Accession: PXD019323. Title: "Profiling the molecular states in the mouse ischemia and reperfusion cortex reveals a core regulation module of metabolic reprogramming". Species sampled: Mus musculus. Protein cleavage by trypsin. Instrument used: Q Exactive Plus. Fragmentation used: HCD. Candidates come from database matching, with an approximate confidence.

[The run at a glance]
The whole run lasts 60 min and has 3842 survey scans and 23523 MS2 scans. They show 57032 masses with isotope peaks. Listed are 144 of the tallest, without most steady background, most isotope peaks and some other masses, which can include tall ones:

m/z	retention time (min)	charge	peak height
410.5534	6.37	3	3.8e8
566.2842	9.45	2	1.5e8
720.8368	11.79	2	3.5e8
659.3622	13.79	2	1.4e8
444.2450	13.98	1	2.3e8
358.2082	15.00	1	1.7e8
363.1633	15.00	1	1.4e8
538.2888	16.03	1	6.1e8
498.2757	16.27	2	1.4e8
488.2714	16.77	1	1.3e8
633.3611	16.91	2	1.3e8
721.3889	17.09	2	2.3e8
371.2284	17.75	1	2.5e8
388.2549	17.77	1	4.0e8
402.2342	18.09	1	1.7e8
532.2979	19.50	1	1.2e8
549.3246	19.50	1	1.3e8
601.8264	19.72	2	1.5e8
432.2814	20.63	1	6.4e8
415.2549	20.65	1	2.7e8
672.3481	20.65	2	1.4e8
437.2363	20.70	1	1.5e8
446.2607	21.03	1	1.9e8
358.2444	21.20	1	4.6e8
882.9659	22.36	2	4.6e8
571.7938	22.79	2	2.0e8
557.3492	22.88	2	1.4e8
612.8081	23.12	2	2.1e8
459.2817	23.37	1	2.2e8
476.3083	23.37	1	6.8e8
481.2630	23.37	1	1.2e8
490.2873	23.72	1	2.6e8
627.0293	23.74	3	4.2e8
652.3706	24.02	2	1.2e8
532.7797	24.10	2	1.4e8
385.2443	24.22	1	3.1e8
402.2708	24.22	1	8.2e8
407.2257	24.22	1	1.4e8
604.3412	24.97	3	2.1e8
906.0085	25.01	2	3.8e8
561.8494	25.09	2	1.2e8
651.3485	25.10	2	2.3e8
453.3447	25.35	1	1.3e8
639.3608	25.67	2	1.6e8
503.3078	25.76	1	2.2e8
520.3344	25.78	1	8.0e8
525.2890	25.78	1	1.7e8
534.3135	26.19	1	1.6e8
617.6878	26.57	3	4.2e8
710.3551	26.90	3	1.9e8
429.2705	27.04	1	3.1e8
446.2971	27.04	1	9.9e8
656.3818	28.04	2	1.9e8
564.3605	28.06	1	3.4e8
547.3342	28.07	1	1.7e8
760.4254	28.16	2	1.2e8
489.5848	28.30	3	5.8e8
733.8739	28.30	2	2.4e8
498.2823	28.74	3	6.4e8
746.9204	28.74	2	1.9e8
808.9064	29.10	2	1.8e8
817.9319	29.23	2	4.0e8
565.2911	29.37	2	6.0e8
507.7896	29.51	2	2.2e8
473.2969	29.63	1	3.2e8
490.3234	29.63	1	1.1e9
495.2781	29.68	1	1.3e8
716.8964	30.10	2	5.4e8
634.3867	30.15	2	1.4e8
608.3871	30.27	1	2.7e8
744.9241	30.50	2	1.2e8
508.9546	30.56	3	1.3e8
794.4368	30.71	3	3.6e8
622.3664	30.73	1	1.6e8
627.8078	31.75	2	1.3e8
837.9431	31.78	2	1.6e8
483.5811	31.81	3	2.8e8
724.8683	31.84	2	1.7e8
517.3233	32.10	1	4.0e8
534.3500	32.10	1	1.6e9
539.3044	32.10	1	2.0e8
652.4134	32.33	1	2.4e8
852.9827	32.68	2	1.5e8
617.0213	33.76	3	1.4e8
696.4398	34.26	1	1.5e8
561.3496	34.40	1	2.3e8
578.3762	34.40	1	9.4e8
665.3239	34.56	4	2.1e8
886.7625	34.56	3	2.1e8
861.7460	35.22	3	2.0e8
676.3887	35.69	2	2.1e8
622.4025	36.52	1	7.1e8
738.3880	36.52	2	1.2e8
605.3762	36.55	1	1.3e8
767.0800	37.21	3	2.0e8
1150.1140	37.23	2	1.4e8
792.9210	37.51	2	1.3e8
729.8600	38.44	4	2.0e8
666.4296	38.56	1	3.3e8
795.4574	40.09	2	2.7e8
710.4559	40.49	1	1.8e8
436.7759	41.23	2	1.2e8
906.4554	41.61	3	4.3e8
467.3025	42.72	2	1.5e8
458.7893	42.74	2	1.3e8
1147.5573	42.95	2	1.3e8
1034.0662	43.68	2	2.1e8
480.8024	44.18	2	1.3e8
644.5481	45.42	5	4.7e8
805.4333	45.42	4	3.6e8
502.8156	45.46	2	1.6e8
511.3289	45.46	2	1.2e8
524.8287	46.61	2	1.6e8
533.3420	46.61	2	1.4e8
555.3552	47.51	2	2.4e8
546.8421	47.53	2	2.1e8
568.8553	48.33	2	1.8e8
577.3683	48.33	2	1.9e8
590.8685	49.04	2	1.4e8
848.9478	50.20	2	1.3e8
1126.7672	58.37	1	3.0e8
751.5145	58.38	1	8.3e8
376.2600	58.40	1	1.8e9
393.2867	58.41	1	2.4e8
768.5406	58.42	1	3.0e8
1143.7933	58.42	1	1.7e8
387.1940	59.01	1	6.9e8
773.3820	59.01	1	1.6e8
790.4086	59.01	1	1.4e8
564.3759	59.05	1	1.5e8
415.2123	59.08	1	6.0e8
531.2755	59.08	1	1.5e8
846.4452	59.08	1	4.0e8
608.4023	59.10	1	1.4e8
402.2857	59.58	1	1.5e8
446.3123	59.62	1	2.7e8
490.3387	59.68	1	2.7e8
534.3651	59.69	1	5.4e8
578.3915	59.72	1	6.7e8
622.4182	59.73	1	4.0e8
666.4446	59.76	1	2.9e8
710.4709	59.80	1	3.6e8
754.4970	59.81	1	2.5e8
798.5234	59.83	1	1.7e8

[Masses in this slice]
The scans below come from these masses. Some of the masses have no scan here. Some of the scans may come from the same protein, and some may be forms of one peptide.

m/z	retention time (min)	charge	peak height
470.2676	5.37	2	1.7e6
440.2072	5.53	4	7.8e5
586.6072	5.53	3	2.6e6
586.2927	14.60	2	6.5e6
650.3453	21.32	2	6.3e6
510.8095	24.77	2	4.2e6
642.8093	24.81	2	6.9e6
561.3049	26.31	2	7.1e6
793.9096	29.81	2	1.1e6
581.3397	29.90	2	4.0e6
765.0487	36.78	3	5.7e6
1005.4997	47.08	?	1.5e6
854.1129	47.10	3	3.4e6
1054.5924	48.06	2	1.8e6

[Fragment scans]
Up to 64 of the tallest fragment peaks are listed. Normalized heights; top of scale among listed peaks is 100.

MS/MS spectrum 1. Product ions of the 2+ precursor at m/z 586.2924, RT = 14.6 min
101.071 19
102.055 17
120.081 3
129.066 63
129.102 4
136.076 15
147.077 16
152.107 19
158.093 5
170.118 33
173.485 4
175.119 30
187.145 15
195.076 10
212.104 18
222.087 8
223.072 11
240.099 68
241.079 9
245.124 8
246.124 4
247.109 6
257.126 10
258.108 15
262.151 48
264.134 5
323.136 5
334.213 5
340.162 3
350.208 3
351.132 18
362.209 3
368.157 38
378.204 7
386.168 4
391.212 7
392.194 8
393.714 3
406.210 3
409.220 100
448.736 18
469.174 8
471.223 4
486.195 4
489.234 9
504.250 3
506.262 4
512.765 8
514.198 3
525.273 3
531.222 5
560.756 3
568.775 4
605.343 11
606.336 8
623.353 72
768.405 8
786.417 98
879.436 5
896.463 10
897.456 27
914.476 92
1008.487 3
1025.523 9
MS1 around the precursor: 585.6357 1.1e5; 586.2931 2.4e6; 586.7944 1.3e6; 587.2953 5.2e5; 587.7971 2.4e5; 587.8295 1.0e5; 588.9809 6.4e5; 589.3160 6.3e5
Assigned peaks: y1+ +R 175.12 | y2+ +S 262.15 | y3+ +F 409.22 | y4+ +K[hydroxyisobutyryl] 623.35 | y5+ +Y 786.42 | y5++ 393.71 | y6+ +Q 914.48 | b2+ +EQ 258.11 | b3+ +Q 386.17 | y1-NH3+ 158.09 | y2-NH3+ 245.12 | y3-H2O+ 391.21 | y3-NH3+ 392.19 | y4-H2O+ 605.34 | y5-H2O+ 768.41 | y6-H2O+ 896.46 | y6-NH3+ 897.46 | y6-H2O++ 448.74 | y7-H2O++ 512.77 | b2-H2O+ 240.10 | b3-H2O+ 368.16 | b4-H2O+ 531.22 | a1+ 102.06 | QQ internal 257.13 | K[hydroxyisobutyryl]F-CO internal 334.21 | YK[hydroxyisobutyryl]-CO internal 350.21 | K[hydroxyisobutyryl]F internal 362.21 | YK[hydroxyisobutyryl] internal 378.20 | QYK[hydroxyisobutyryl] internal 506.26 | YK[hydroxyisobutyryl]F internal 525.27 | imm Q 101.07 | imm F 120.08 | imm Y 136.08
Top candidate: EQQYK[hydroxyisobutyryl]FSR [0.90]

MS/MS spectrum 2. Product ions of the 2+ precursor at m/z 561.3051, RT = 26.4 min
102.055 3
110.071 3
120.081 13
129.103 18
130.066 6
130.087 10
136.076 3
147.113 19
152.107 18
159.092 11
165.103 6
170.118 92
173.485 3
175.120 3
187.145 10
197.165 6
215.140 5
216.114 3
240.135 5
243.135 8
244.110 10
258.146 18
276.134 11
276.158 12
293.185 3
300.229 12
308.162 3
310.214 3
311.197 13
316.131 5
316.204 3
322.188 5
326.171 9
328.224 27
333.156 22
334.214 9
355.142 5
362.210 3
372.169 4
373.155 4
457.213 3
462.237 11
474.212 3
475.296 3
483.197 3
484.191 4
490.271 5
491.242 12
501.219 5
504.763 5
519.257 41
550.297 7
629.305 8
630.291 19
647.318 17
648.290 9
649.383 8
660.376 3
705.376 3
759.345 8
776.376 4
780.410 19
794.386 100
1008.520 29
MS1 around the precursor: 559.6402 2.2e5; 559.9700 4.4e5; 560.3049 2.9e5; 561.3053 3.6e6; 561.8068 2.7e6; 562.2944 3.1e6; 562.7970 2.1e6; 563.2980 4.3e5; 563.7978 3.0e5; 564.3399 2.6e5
Assigned peaks: y1+ +K 147.11 | y2+ +E 276.16 | y3+ +W 462.24 | y4+ +G 519.26 | y5+ +Q 647.32 | y6+ +F 794.39 | y7+ +K[hydroxyisobutyryl] 1008.52 | y7++ 504.76 | b2+ +LK[hydroxyisobutyryl] 328.22 | b3+ +F 475.30 | b5+ +QG 660.38 | y1-H2O+ 129.10 | y1-NH3+ 130.09 | y2-H2O+ 258.15 | y5-H2O+ 629.31 | y5-NH3+ 630.29 | y6-H2O+ 776.38 | b2-H2O+ 310.21 | b2-NH3+ 311.20 | a2+ 300.23 | GW-CO internal 216.11 | GW internal 244.11 | FQ internal 276.13 | WE internal 316.13 | FQG internal 333.16 | K[hydroxyisobutyryl]F-CO internal 334.21 | GWE-H2O internal 355.14 | K[hydroxyisobutyryl]F internal 362.21 | QGW internal 372.17 | GWE internal 373.16 | K[hydroxyisobutyryl]FQ internal 490.27 | imm E 102.06 | imm F 120.08 | imm W 159.09
Top candidate: LK[hydroxyisobutyryl]FQGWEK [0.90]

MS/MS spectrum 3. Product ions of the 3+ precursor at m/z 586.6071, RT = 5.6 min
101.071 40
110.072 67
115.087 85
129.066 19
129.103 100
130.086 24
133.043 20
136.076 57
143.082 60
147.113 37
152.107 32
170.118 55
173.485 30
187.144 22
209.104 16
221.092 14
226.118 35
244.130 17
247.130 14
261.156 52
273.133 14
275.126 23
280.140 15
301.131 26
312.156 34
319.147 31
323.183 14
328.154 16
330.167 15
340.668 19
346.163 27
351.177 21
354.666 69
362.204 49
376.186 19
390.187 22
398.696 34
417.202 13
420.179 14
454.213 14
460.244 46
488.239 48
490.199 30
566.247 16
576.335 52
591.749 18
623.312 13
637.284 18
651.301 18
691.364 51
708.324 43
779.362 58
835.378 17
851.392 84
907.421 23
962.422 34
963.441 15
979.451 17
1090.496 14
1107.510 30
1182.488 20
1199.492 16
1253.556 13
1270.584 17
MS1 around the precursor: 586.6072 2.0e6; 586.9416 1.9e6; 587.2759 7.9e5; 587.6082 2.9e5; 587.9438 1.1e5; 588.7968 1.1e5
Assigned peaks: y1+ +K 147.11 | y2+ +N 261.16 | y3+ +T 362.20 | y4+ +K[hydroxyisobutyryl] 576.34 | y5+ +D 691.36 | y6+ +C[Carbamidomethyl] 851.39 | y7+ +Q 979.45 | y9+ +GA 1107.51 | y10+ +Y 1270.58 | b2+ +AA 143.08 | b4+ +AH 351.18 | b5+ +H 488.24 | b6+ +Y 651.30 | b7+ +G 708.32 | b7++ 354.67 | b8+ +A 779.36 | b8++ 390.19 | b9+ +Q 907.42 | b9++ 454.21 | b11+ +C[Carbamidomethyl]D 1182.49 | b11++ 591.75 | y1-H2O+ 129.10 | y1-NH3+ 130.09 | y2-NH3+ 244.13 | y7-NH3+ 962.42 | y9-NH3+ 1090.50 | y10-NH3+ 1253.56 | y14-NH3++ 835.38 | a2+ 115.09 | a4+ 323.18 | a5+ 460.24 | GA internal 129.07 | AH internal 209.10 | YG internal 221.09 | HH-CO internal 247.13 | HY-CO internal 273.13 | HH internal 275.13 | AAH internal 280.14 | HY internal 301.13 | DK[hydroxyisobutyryl] internal 330.17 | AHH internal 346.16 | AAHH internal 417.20 | C[Carbamidomethyl]DK[hydroxyisobutyryl] internal 490.20 | imm Q 101.07 | imm H 110.07 | imm C(cam) 133.04 | imm Y 136.08
Top candidate: AAAHHYGAQC[Carbamidomethyl]DK[hydroxyisobutyryl]TNK [0.90]

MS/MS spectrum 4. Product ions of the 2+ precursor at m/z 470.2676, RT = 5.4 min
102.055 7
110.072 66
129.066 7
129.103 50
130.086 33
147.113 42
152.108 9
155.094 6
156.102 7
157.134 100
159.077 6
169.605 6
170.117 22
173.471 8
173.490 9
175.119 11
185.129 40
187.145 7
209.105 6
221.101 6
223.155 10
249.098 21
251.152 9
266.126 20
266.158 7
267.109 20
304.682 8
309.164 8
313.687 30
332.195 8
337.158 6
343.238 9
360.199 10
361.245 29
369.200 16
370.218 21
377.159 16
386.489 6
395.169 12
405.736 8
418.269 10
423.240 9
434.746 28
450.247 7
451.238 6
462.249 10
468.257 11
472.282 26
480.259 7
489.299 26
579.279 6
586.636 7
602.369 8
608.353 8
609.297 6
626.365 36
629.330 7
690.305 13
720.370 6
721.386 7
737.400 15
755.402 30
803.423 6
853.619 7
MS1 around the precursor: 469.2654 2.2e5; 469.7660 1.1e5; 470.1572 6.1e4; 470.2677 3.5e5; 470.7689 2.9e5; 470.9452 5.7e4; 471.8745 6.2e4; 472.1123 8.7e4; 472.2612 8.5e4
Assigned peaks: y1+ +K 147.11 | y2+ +K[hydroxyisobutyryl] 361.25 | y3+ +Q 489.30 | y4+ +H 626.37 | y4++ 313.69 | y5+ +E 755.40 | y6++ +L 434.75 | b2+ +AL 185.13 | b4+ +EH 451.24 | b5+ +Q 579.28 | y1-H2O+ 129.10 | y1-NH3+ 130.09 | y2-H2O+ 343.24 | y3-NH3+ 472.28 | y4-H2O+ 608.35 | y5-H2O+ 737.40 | y5-H2O++ 369.20 | a2+ 157.13 | a4+ 423.24 | EH-H2O internal 249.10 | HQ internal 266.13 | EH internal 267.11 | EHQ-H2O internal 377.16 | EHQ internal 395.17 | HQK[hydroxyisobutyryl] internal 480.26 | EHQK[hydroxyisobutyryl] internal 609.30 | imm E 102.06 | imm H 110.07
Top candidate: ALEHQK[hydroxyisobutyryl]K [0.90]

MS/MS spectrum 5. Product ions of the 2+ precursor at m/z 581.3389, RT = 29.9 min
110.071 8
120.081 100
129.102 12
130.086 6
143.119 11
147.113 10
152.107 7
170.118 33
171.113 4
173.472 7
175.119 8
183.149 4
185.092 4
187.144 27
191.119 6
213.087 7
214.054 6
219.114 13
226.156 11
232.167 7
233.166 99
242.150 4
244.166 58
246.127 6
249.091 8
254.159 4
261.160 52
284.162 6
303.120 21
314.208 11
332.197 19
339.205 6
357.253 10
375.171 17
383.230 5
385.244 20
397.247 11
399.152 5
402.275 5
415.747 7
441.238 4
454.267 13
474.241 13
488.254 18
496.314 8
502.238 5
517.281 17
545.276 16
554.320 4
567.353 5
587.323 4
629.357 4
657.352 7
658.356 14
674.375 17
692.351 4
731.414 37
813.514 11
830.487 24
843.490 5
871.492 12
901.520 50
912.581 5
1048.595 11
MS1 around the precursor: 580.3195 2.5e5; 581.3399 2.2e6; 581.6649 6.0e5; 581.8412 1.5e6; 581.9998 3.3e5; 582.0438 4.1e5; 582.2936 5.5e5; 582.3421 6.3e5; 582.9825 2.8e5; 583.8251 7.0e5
Assigned peaks: y1+ +K 147.11 | y2+ +P 244.17 | y3+ +I 357.25 | y4+ +C[Carbamidomethyl] 517.28 | y5+ +K[hydroxyisobutyryl] 731.41 | y6+ +V 830.49 | y6++ 415.75 | y7+ +A 901.52 | y8+ +F 1048.60 | b2+ +LF 261.16 | b3+ +A 332.20 | y1-H2O+ 129.10 | y1-NH3+ 130.09 | y2-H2O+ 226.16 | a2+ 233.17 | AV-CO internal 143.12 | AV internal 171.11 | FA-CO internal 191.12 | FA internal 219.11 | VK[hydroxyisobutyryl] internal 314.21 | K[hydroxyisobutyryl]C[Carbamidomethyl] internal 375.17 | AVK[hydroxyisobutyryl] internal 385.24 | VK[hydroxyisobutyryl]C[Carbamidomethyl] internal 474.24 | K[hydroxyisobutyryl]C[Carbamidomethyl]I internal 488.25 | AVK[hydroxyisobutyryl]C[Carbamidomethyl] internal 545.28 | VK[hydroxyisobutyryl]C[Carbamidomethyl]I internal 587.32 | imm F 120.08
Top candidate: LFAVK[hydroxyisobutyryl]C[Carbamidomethyl]IPK [0.90]

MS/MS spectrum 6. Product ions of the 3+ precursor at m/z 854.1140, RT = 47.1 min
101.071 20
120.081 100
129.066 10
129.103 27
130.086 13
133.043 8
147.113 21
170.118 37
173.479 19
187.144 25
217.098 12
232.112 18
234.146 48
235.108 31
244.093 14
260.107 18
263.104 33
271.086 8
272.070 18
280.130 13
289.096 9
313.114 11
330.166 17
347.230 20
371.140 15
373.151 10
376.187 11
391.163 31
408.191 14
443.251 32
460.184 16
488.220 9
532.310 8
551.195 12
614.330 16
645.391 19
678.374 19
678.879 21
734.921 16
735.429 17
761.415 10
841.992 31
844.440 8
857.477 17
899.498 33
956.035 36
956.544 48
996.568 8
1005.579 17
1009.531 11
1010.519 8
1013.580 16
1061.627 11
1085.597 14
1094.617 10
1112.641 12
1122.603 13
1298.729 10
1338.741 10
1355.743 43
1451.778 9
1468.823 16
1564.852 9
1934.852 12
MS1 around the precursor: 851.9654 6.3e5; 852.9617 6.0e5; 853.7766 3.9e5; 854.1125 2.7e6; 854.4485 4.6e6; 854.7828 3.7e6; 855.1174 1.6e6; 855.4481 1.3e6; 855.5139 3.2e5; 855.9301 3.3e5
Assigned peaks: y1+ +K 147.11 | y2+ +S 234.15 | y3+ +L 347.23 | y5+ +GQ 532.31 | y6+ +L 645.39 | y8+ +PD 857.48 | y9+ +R 1013.58 | y10+ +V 1112.64 | y11+ +W 1298.73 | y12+ +G 1355.74 | y12++ 678.37 | y13+ +L 1468.82 | y13++ 734.92 | y14++ +K[hydroxyisobutyryl] 841.99 | y15++ +D 899.50 | y16++ +L 956.04 | y17++ +V 1005.58 | y18++ +C[Carbamidomethyl] 1085.60 | b2+ +FD 263.10 | b3+ +Q 391.16 | b4+ +C[Carbamidomethyl] 551.20 | y1-H2O+ 129.10 | y1-NH3+ 130.09 | y12-NH3+ 1338.74 | y17-H2O++ 996.57 | b3-H2O+ 373.15 | a2+ 235.11 | C[Carbamidomethyl]V-CO internal 232.11 | DQ internal 244.09 | C[Carbamidomethyl]V internal 260.11 | QC[Carbamidomethyl] internal 289.10 | DK[hydroxyisobutyryl] internal 330.17 | LDK[hydroxyisobutyryl] internal 443.25 | C[Carbamidomethyl]VLD internal 488.22 | imm Q 101.07 | imm F 120.08 | imm C(cam) 133.04 | y12++ isotope 678.88 | y13++ isotope 735.43 | y16++ isotope 956.54
Top candidate: FDQC[Carbamidomethyl]VLDK[hydroxyisobutyryl]LGWVRPDLGQLSK [0.90]

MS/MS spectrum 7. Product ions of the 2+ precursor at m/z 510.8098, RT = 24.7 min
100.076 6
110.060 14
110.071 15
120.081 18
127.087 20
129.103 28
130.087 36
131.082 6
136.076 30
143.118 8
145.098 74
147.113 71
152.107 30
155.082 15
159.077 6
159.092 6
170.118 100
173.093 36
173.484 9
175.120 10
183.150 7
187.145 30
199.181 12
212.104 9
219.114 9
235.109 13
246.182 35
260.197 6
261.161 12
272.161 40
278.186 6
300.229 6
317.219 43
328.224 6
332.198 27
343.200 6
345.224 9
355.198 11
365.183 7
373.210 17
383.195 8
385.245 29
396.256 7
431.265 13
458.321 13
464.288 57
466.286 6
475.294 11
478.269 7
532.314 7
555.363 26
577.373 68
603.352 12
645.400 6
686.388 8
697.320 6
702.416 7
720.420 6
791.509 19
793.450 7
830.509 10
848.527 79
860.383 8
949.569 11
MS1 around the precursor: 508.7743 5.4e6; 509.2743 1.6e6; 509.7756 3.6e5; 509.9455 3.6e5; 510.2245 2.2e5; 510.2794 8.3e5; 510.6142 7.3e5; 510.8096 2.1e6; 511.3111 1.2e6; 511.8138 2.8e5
Assigned peaks: y1+ +K 147.11 | y2+ +V 246.18 | y3+ +A 317.22 | y4+ +F 464.29 | y5+ +L 577.37 | y6+ +K[hydroxyisobutyryl] 791.51 | y6++ 396.26 | y7+ +G 848.53 | y8+ +T 949.57 | y8++ 475.29 | b2+ +AT 173.09 | y1-H2O+ 129.10 | y1-NH3+ 130.09 | y8-H2O++ 466.29 | b2-H2O+ 155.08 | b3-H2O+ 212.10 | b6-H2O+ 686.39 | a2+ 145.10 | TG-CO internal 131.08 | TG internal 159.08 | FA internal 219.11 | LF internal 261.16 | GK[hydroxyisobutyryl] internal 272.16 | K[hydroxyisobutyryl]L-CO internal 300.23 | K[hydroxyisobutyryl]L internal 328.22 | LFA internal 332.20 | TGK[hydroxyisobutyryl]-H2O internal 355.20 | TGK[hydroxyisobutyryl] internal 373.21 | GK[hydroxyisobutyryl]L internal 385.25 | LFAV internal 431.27 | GK[hydroxyisobutyryl]LF internal 532.31 | imm F 120.08
Top candidate: ATGK[hydroxyisobutyryl]LFAVK [0.90]

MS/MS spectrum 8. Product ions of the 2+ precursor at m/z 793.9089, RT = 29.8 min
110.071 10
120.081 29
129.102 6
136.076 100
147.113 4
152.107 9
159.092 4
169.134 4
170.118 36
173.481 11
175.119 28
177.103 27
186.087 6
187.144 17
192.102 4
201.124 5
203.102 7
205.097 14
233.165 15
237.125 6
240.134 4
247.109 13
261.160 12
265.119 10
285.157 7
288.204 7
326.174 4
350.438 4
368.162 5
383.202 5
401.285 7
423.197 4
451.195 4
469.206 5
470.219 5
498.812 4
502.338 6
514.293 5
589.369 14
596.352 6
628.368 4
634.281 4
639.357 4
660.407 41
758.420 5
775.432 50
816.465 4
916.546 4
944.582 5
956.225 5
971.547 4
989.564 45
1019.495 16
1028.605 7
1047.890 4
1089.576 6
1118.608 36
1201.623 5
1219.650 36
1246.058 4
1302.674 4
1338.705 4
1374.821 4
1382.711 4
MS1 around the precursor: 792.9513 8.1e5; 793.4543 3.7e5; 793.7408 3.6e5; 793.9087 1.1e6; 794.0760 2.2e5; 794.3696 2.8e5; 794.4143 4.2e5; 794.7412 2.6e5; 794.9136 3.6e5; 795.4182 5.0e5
Assigned peaks: y1+ +R 175.12 | y2+ +I 288.20 | y3+ +L 401.29 | y4+ +T 502.34 | y5+ +S 589.37 | y6+ +A 660.41 | y7+ +D 775.43 | y8+ +K[hydroxyisobutyryl] 989.56 | y9+ +E 1118.61 | y10+ +T 1219.65 | y11+ +Y 1382.71 | b2+ +GF 205.10 | b3+ +Y 368.16 | b4+ +T 469.21 | y8-H2O+ 971.55 | y10-H2O+ 1201.62 | b4-H2O+ 451.20 | a2+ 177.10 | YT-CO internal 237.13 | YT-H2O internal 247.11 | YT internal 265.12 | imm F 120.08 | imm Y 136.08
Top candidate: GFYTEK[hydroxyisobutyryl]DASTLIR [0.90]

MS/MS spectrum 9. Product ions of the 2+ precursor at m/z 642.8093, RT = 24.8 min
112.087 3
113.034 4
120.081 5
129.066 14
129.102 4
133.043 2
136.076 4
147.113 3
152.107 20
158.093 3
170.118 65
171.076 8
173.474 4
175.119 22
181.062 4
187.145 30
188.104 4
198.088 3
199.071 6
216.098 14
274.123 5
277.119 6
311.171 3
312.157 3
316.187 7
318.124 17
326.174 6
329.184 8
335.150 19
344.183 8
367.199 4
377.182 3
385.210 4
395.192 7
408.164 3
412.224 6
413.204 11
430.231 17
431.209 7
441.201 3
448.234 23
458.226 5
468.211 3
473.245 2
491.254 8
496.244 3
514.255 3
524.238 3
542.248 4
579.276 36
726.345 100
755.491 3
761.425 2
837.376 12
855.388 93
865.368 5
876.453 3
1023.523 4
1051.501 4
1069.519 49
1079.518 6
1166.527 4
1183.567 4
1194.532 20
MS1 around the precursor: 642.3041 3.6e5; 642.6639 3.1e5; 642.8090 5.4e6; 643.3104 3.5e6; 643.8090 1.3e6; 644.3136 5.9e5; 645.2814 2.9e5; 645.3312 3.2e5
Assigned peaks: y1+ +R 175.12 | y2+ +C[Carbamidomethyl] 335.15 | y3+ +L 448.23 | y4+ +M 579.28 | y5+ +F 726.35 | y6+ +E 855.39 | y7+ +K[hydroxyisobutyryl] 1069.52 | y8+ +N 1183.57 | b2+ +TN 216.10 | b3+ +K[hydroxyisobutyryl] 430.23 | b6+ +EFM 837.38 | y1-NH3+ 158.09 | y2-NH3+ 318.12 | y3-NH3+ 431.21 | y7-H2O+ 1051.50 | y8-NH3+ 1166.53 | b2-H2O+ 198.09 | b2-NH3+ 199.07 | b3-H2O+ 412.22 | b3-NH3+ 413.20 | b4-NH3+ 542.25 | a2+ 188.10 | LC[Carbamidomethyl] internal 274.12 | EF internal 277.12 | K[hydroxyisobutyryl]E-CO internal 316.19 | K[hydroxyisobutyryl]E-H2O internal 326.17 | NK[hydroxyisobutyryl] internal 329.18 | K[hydroxyisobutyryl]E internal 344.18 | NK[hydroxyisobutyryl]E internal 458.23 | K[hydroxyisobutyryl]EF internal 491.25 | imm R-NH3 112.09 | imm F 120.08 | imm C(cam) 133.04
Top candidate: TNK[hydroxyisobutyryl]EFMLC[Carbamidomethyl]R [0.90]

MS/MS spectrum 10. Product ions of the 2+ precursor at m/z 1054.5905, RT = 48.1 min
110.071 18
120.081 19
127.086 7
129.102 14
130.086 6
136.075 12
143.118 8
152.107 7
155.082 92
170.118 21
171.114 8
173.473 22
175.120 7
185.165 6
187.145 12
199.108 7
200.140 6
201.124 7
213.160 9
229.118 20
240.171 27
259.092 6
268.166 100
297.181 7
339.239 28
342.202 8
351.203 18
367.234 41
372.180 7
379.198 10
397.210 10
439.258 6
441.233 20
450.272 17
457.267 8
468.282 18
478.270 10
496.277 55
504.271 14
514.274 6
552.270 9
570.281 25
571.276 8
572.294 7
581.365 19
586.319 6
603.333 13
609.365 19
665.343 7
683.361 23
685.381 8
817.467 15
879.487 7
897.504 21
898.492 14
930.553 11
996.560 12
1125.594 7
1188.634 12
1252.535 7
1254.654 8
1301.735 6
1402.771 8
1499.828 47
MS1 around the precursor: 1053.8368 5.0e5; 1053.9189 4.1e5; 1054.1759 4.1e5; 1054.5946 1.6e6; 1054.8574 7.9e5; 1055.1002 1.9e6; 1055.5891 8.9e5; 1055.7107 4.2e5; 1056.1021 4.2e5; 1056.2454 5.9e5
Assigned peaks: y4+ 504.27 | y5+ +V 603.33 | y6+ +K[hydroxyisobutyryl] 817.47 | y7+ +L 930.55 | y9+ +EE 1188.63 | y10+ +L 1301.74 | y11+ +T 1402.77 | y12+ +P 1499.83 | b2+ +PG 155.08 | b3+ +I 268.17 | b4+ +V 367.23 | b5+ +E 496.28 | b6+ +L 609.37 | y1-H2O+ 129.10 | y1-NH3+ 130.09 | b5-H2O+ 478.27 | a2+ 127.09 | a3+ 240.17 | a4+ 339.24 | a5+ 468.28 | a6+ 581.37 | GI-CO internal 143.12 | GI internal 171.11 | IV-CO internal 185.17 | PT internal 199.11 | VE-CO internal 201.12 | IV internal 213.16 | VE internal 229.12 | EE internal 259.09 | IVE internal 342.20 | LEE internal 372.18 | VELP internal 439.26 | ELPT internal 441.23 | ELK[hydroxyisobutyryl] internal 457.27 | PTLEE internal 570.28 | K[hydroxyisobutyryl]VEE internal 572.29 | PTLEEL internal 683.36
Top candidate: PGIVELPTLEELK[hydroxyisobutyryl]VEEVK [0.90]

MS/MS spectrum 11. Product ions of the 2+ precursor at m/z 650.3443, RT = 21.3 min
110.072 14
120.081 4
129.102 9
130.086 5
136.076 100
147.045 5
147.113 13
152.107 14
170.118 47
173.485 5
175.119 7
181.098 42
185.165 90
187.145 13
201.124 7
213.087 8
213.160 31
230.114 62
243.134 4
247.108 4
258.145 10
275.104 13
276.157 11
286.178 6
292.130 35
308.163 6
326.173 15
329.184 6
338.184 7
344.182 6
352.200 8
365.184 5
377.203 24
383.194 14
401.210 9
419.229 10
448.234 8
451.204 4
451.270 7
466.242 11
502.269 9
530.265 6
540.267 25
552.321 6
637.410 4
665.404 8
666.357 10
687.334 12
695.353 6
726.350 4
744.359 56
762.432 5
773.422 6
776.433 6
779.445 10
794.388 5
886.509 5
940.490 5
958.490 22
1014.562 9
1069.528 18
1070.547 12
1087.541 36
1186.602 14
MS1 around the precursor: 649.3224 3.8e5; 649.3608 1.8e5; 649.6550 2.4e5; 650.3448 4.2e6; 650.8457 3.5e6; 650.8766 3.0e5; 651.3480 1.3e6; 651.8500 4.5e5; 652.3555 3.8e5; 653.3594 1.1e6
Assigned peaks: y1+ +K 147.11 | y2+ +E 276.16 | y3+ +T 377.20 | y4+ +Y 540.27 | y5+ +F 687.33 | y6+ +G 744.36 | y7+ +K[hydroxyisobutyryl] 958.49 | y8+ +E 1087.54 | y9+ +V 1186.60 | b2+ +IV 213.16 | y1-H2O+ 129.10 | y1-NH3+ 130.09 | y2-H2O+ 258.15 | y6-H2O+ 726.35 | y7-H2O+ 940.49 | y8-H2O+ 1069.53 | a2+ 185.17 | EK[hydroxyisobutyryl]-H2O internal 326.17 | EK[hydroxyisobutyryl] internal 344.18 | K[hydroxyisobutyryl]GF internal 419.23 | imm F 120.08 | imm Y 136.08
Top candidate: IVEK[hydroxyisobutyryl]GFYTEK [0.90]

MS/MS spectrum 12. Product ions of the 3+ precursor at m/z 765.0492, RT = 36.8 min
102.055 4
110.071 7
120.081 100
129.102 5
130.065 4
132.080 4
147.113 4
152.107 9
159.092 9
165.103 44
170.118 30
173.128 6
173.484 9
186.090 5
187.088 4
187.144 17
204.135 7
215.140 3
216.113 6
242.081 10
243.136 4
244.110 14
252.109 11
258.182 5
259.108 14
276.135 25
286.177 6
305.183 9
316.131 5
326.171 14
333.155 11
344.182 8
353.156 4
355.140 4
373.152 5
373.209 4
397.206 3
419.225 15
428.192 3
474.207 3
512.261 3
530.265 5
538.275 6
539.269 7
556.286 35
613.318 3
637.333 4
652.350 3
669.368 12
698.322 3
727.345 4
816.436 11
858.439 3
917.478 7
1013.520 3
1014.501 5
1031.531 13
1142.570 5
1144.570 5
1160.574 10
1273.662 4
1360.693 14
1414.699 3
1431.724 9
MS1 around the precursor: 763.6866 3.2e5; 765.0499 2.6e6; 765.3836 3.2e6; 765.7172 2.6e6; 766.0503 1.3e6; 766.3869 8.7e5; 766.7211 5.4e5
Assigned peaks: y1+ +K 147.11 | y2+ +G 204.14 | y3+ +T 305.18 | y4+ +N 419.23 | y5+ +H 556.29 | y6+ +I 669.37 | y7+ +F 816.44 | y8+ +T 917.48 | y9+ +N 1031.53 | y10+ +E 1160.57 | y11+ +L 1273.66 | y11++ 637.33 | y12+ +S 1360.69 | y13+ +A 1431.72 | b2+ +FQ 276.14 | b3+ +G 333.16 | y1-H2O+ 129.10 | y5-H2O+ 538.28 | y6-NH3+ 652.35 | y9-H2O+ 1013.52 | y9-NH3+ 1014.50 | y10-H2O+ 1142.57 | y13-NH3+ 1414.70 | b2-NH3+ 259.11 | b3-NH3+ 316.13 | LE-CO internal 215.14 | GW-CO internal 216.11 | LE internal 243.14 | GW internal 244.11 | HN internal 252.11 | K[hydroxyisobutyryl]A-CO internal 258.18 | K[hydroxyisobutyryl]A internal 286.18 | EK[hydroxyisobutyryl]-H2O internal 326.17 | EK[hydroxyisobutyryl] internal 344.18 | HNT internal 353.16 | GWE-H2O internal 355.14 | GWE internal 373.15 | K[hydroxyisobutyryl]AS internal 373.21 | FIHN internal 512.26 | WEK[hydroxyisobutyryl] internal 530.27 | imm E 102.06 | imm H 110.07 | imm F 120.08 | imm W 159.09
Top candidate: FQGWEK[hydroxyisobutyryl]ASLENTFIHNTGK [0.90]

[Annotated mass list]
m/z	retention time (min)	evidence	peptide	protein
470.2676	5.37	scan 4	ALEHQK[hydroxyisobutyryl]K	Pdcd10
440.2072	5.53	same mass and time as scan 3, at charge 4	AAAHHYGAQC[Carbamidomethyl]DK[hydroxyisobutyryl]TNK	Ndufa8
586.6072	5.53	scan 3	AAAHHYGAQC[Carbamidomethyl]DK[hydroxyisobutyryl]TNK	Ndufa8
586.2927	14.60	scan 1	EQQYK[hydroxyisobutyryl]FSR	Ptprz1
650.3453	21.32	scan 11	IVEK[hydroxyisobutyryl]GFYTEK	Camk1d
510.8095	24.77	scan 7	ATGK[hydroxyisobutyryl]LFAVK	Camk1d
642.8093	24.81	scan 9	TNK[hydroxyisobutyryl]EFMLC[Carbamidomethyl]R	Ndufa8
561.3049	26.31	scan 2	LK[hydroxyisobutyryl]FQGWEK	Ptprz1
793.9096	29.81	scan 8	GFYTEK[hydroxyisobutyryl]DASTLIR	Camk1d
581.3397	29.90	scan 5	LFAVK[hydroxyisobutyryl]C[Carbamidomethyl]IPK	Camk1d
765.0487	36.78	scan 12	FQGWEK[hydroxyisobutyryl]ASLENTFIHNTGK	Ptprz1
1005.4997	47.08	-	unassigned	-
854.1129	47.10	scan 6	FDQC[Carbamidomethyl]VLDK[hydroxyisobutyryl]LGWVRPDLGQLSK	Ndufa8
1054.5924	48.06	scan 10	PGIVELPTLEELK[hydroxyisobutyryl]VEEVK	Ndufa8

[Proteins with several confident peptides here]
- Scans 1, 2 and 12: 3 peptides of Receptor-type tyrosine-protein phosphatase zeta (Ptprz1, B9EKR1). These scans cover residues 80-100 and 287-294 of its 2312 residues.
- Scans 3, 6, 9 and 10: 4 peptides of NADH dehydrogenase [ubiquinone] 1 alpha subcomplex subunit 8 (Ndufa8, Q9DCJ5). These scans cover residues 2-19, 27-47 and 107-127 of its 172 residues.
- Scans 5, 7, 8 and 11: 4 peptides of Calcium/calmodulin-dependent protein kinase type 1D (Camk1d, Q8BW96). These scans cover residues 44-56 and 110-126 of its 385 residues.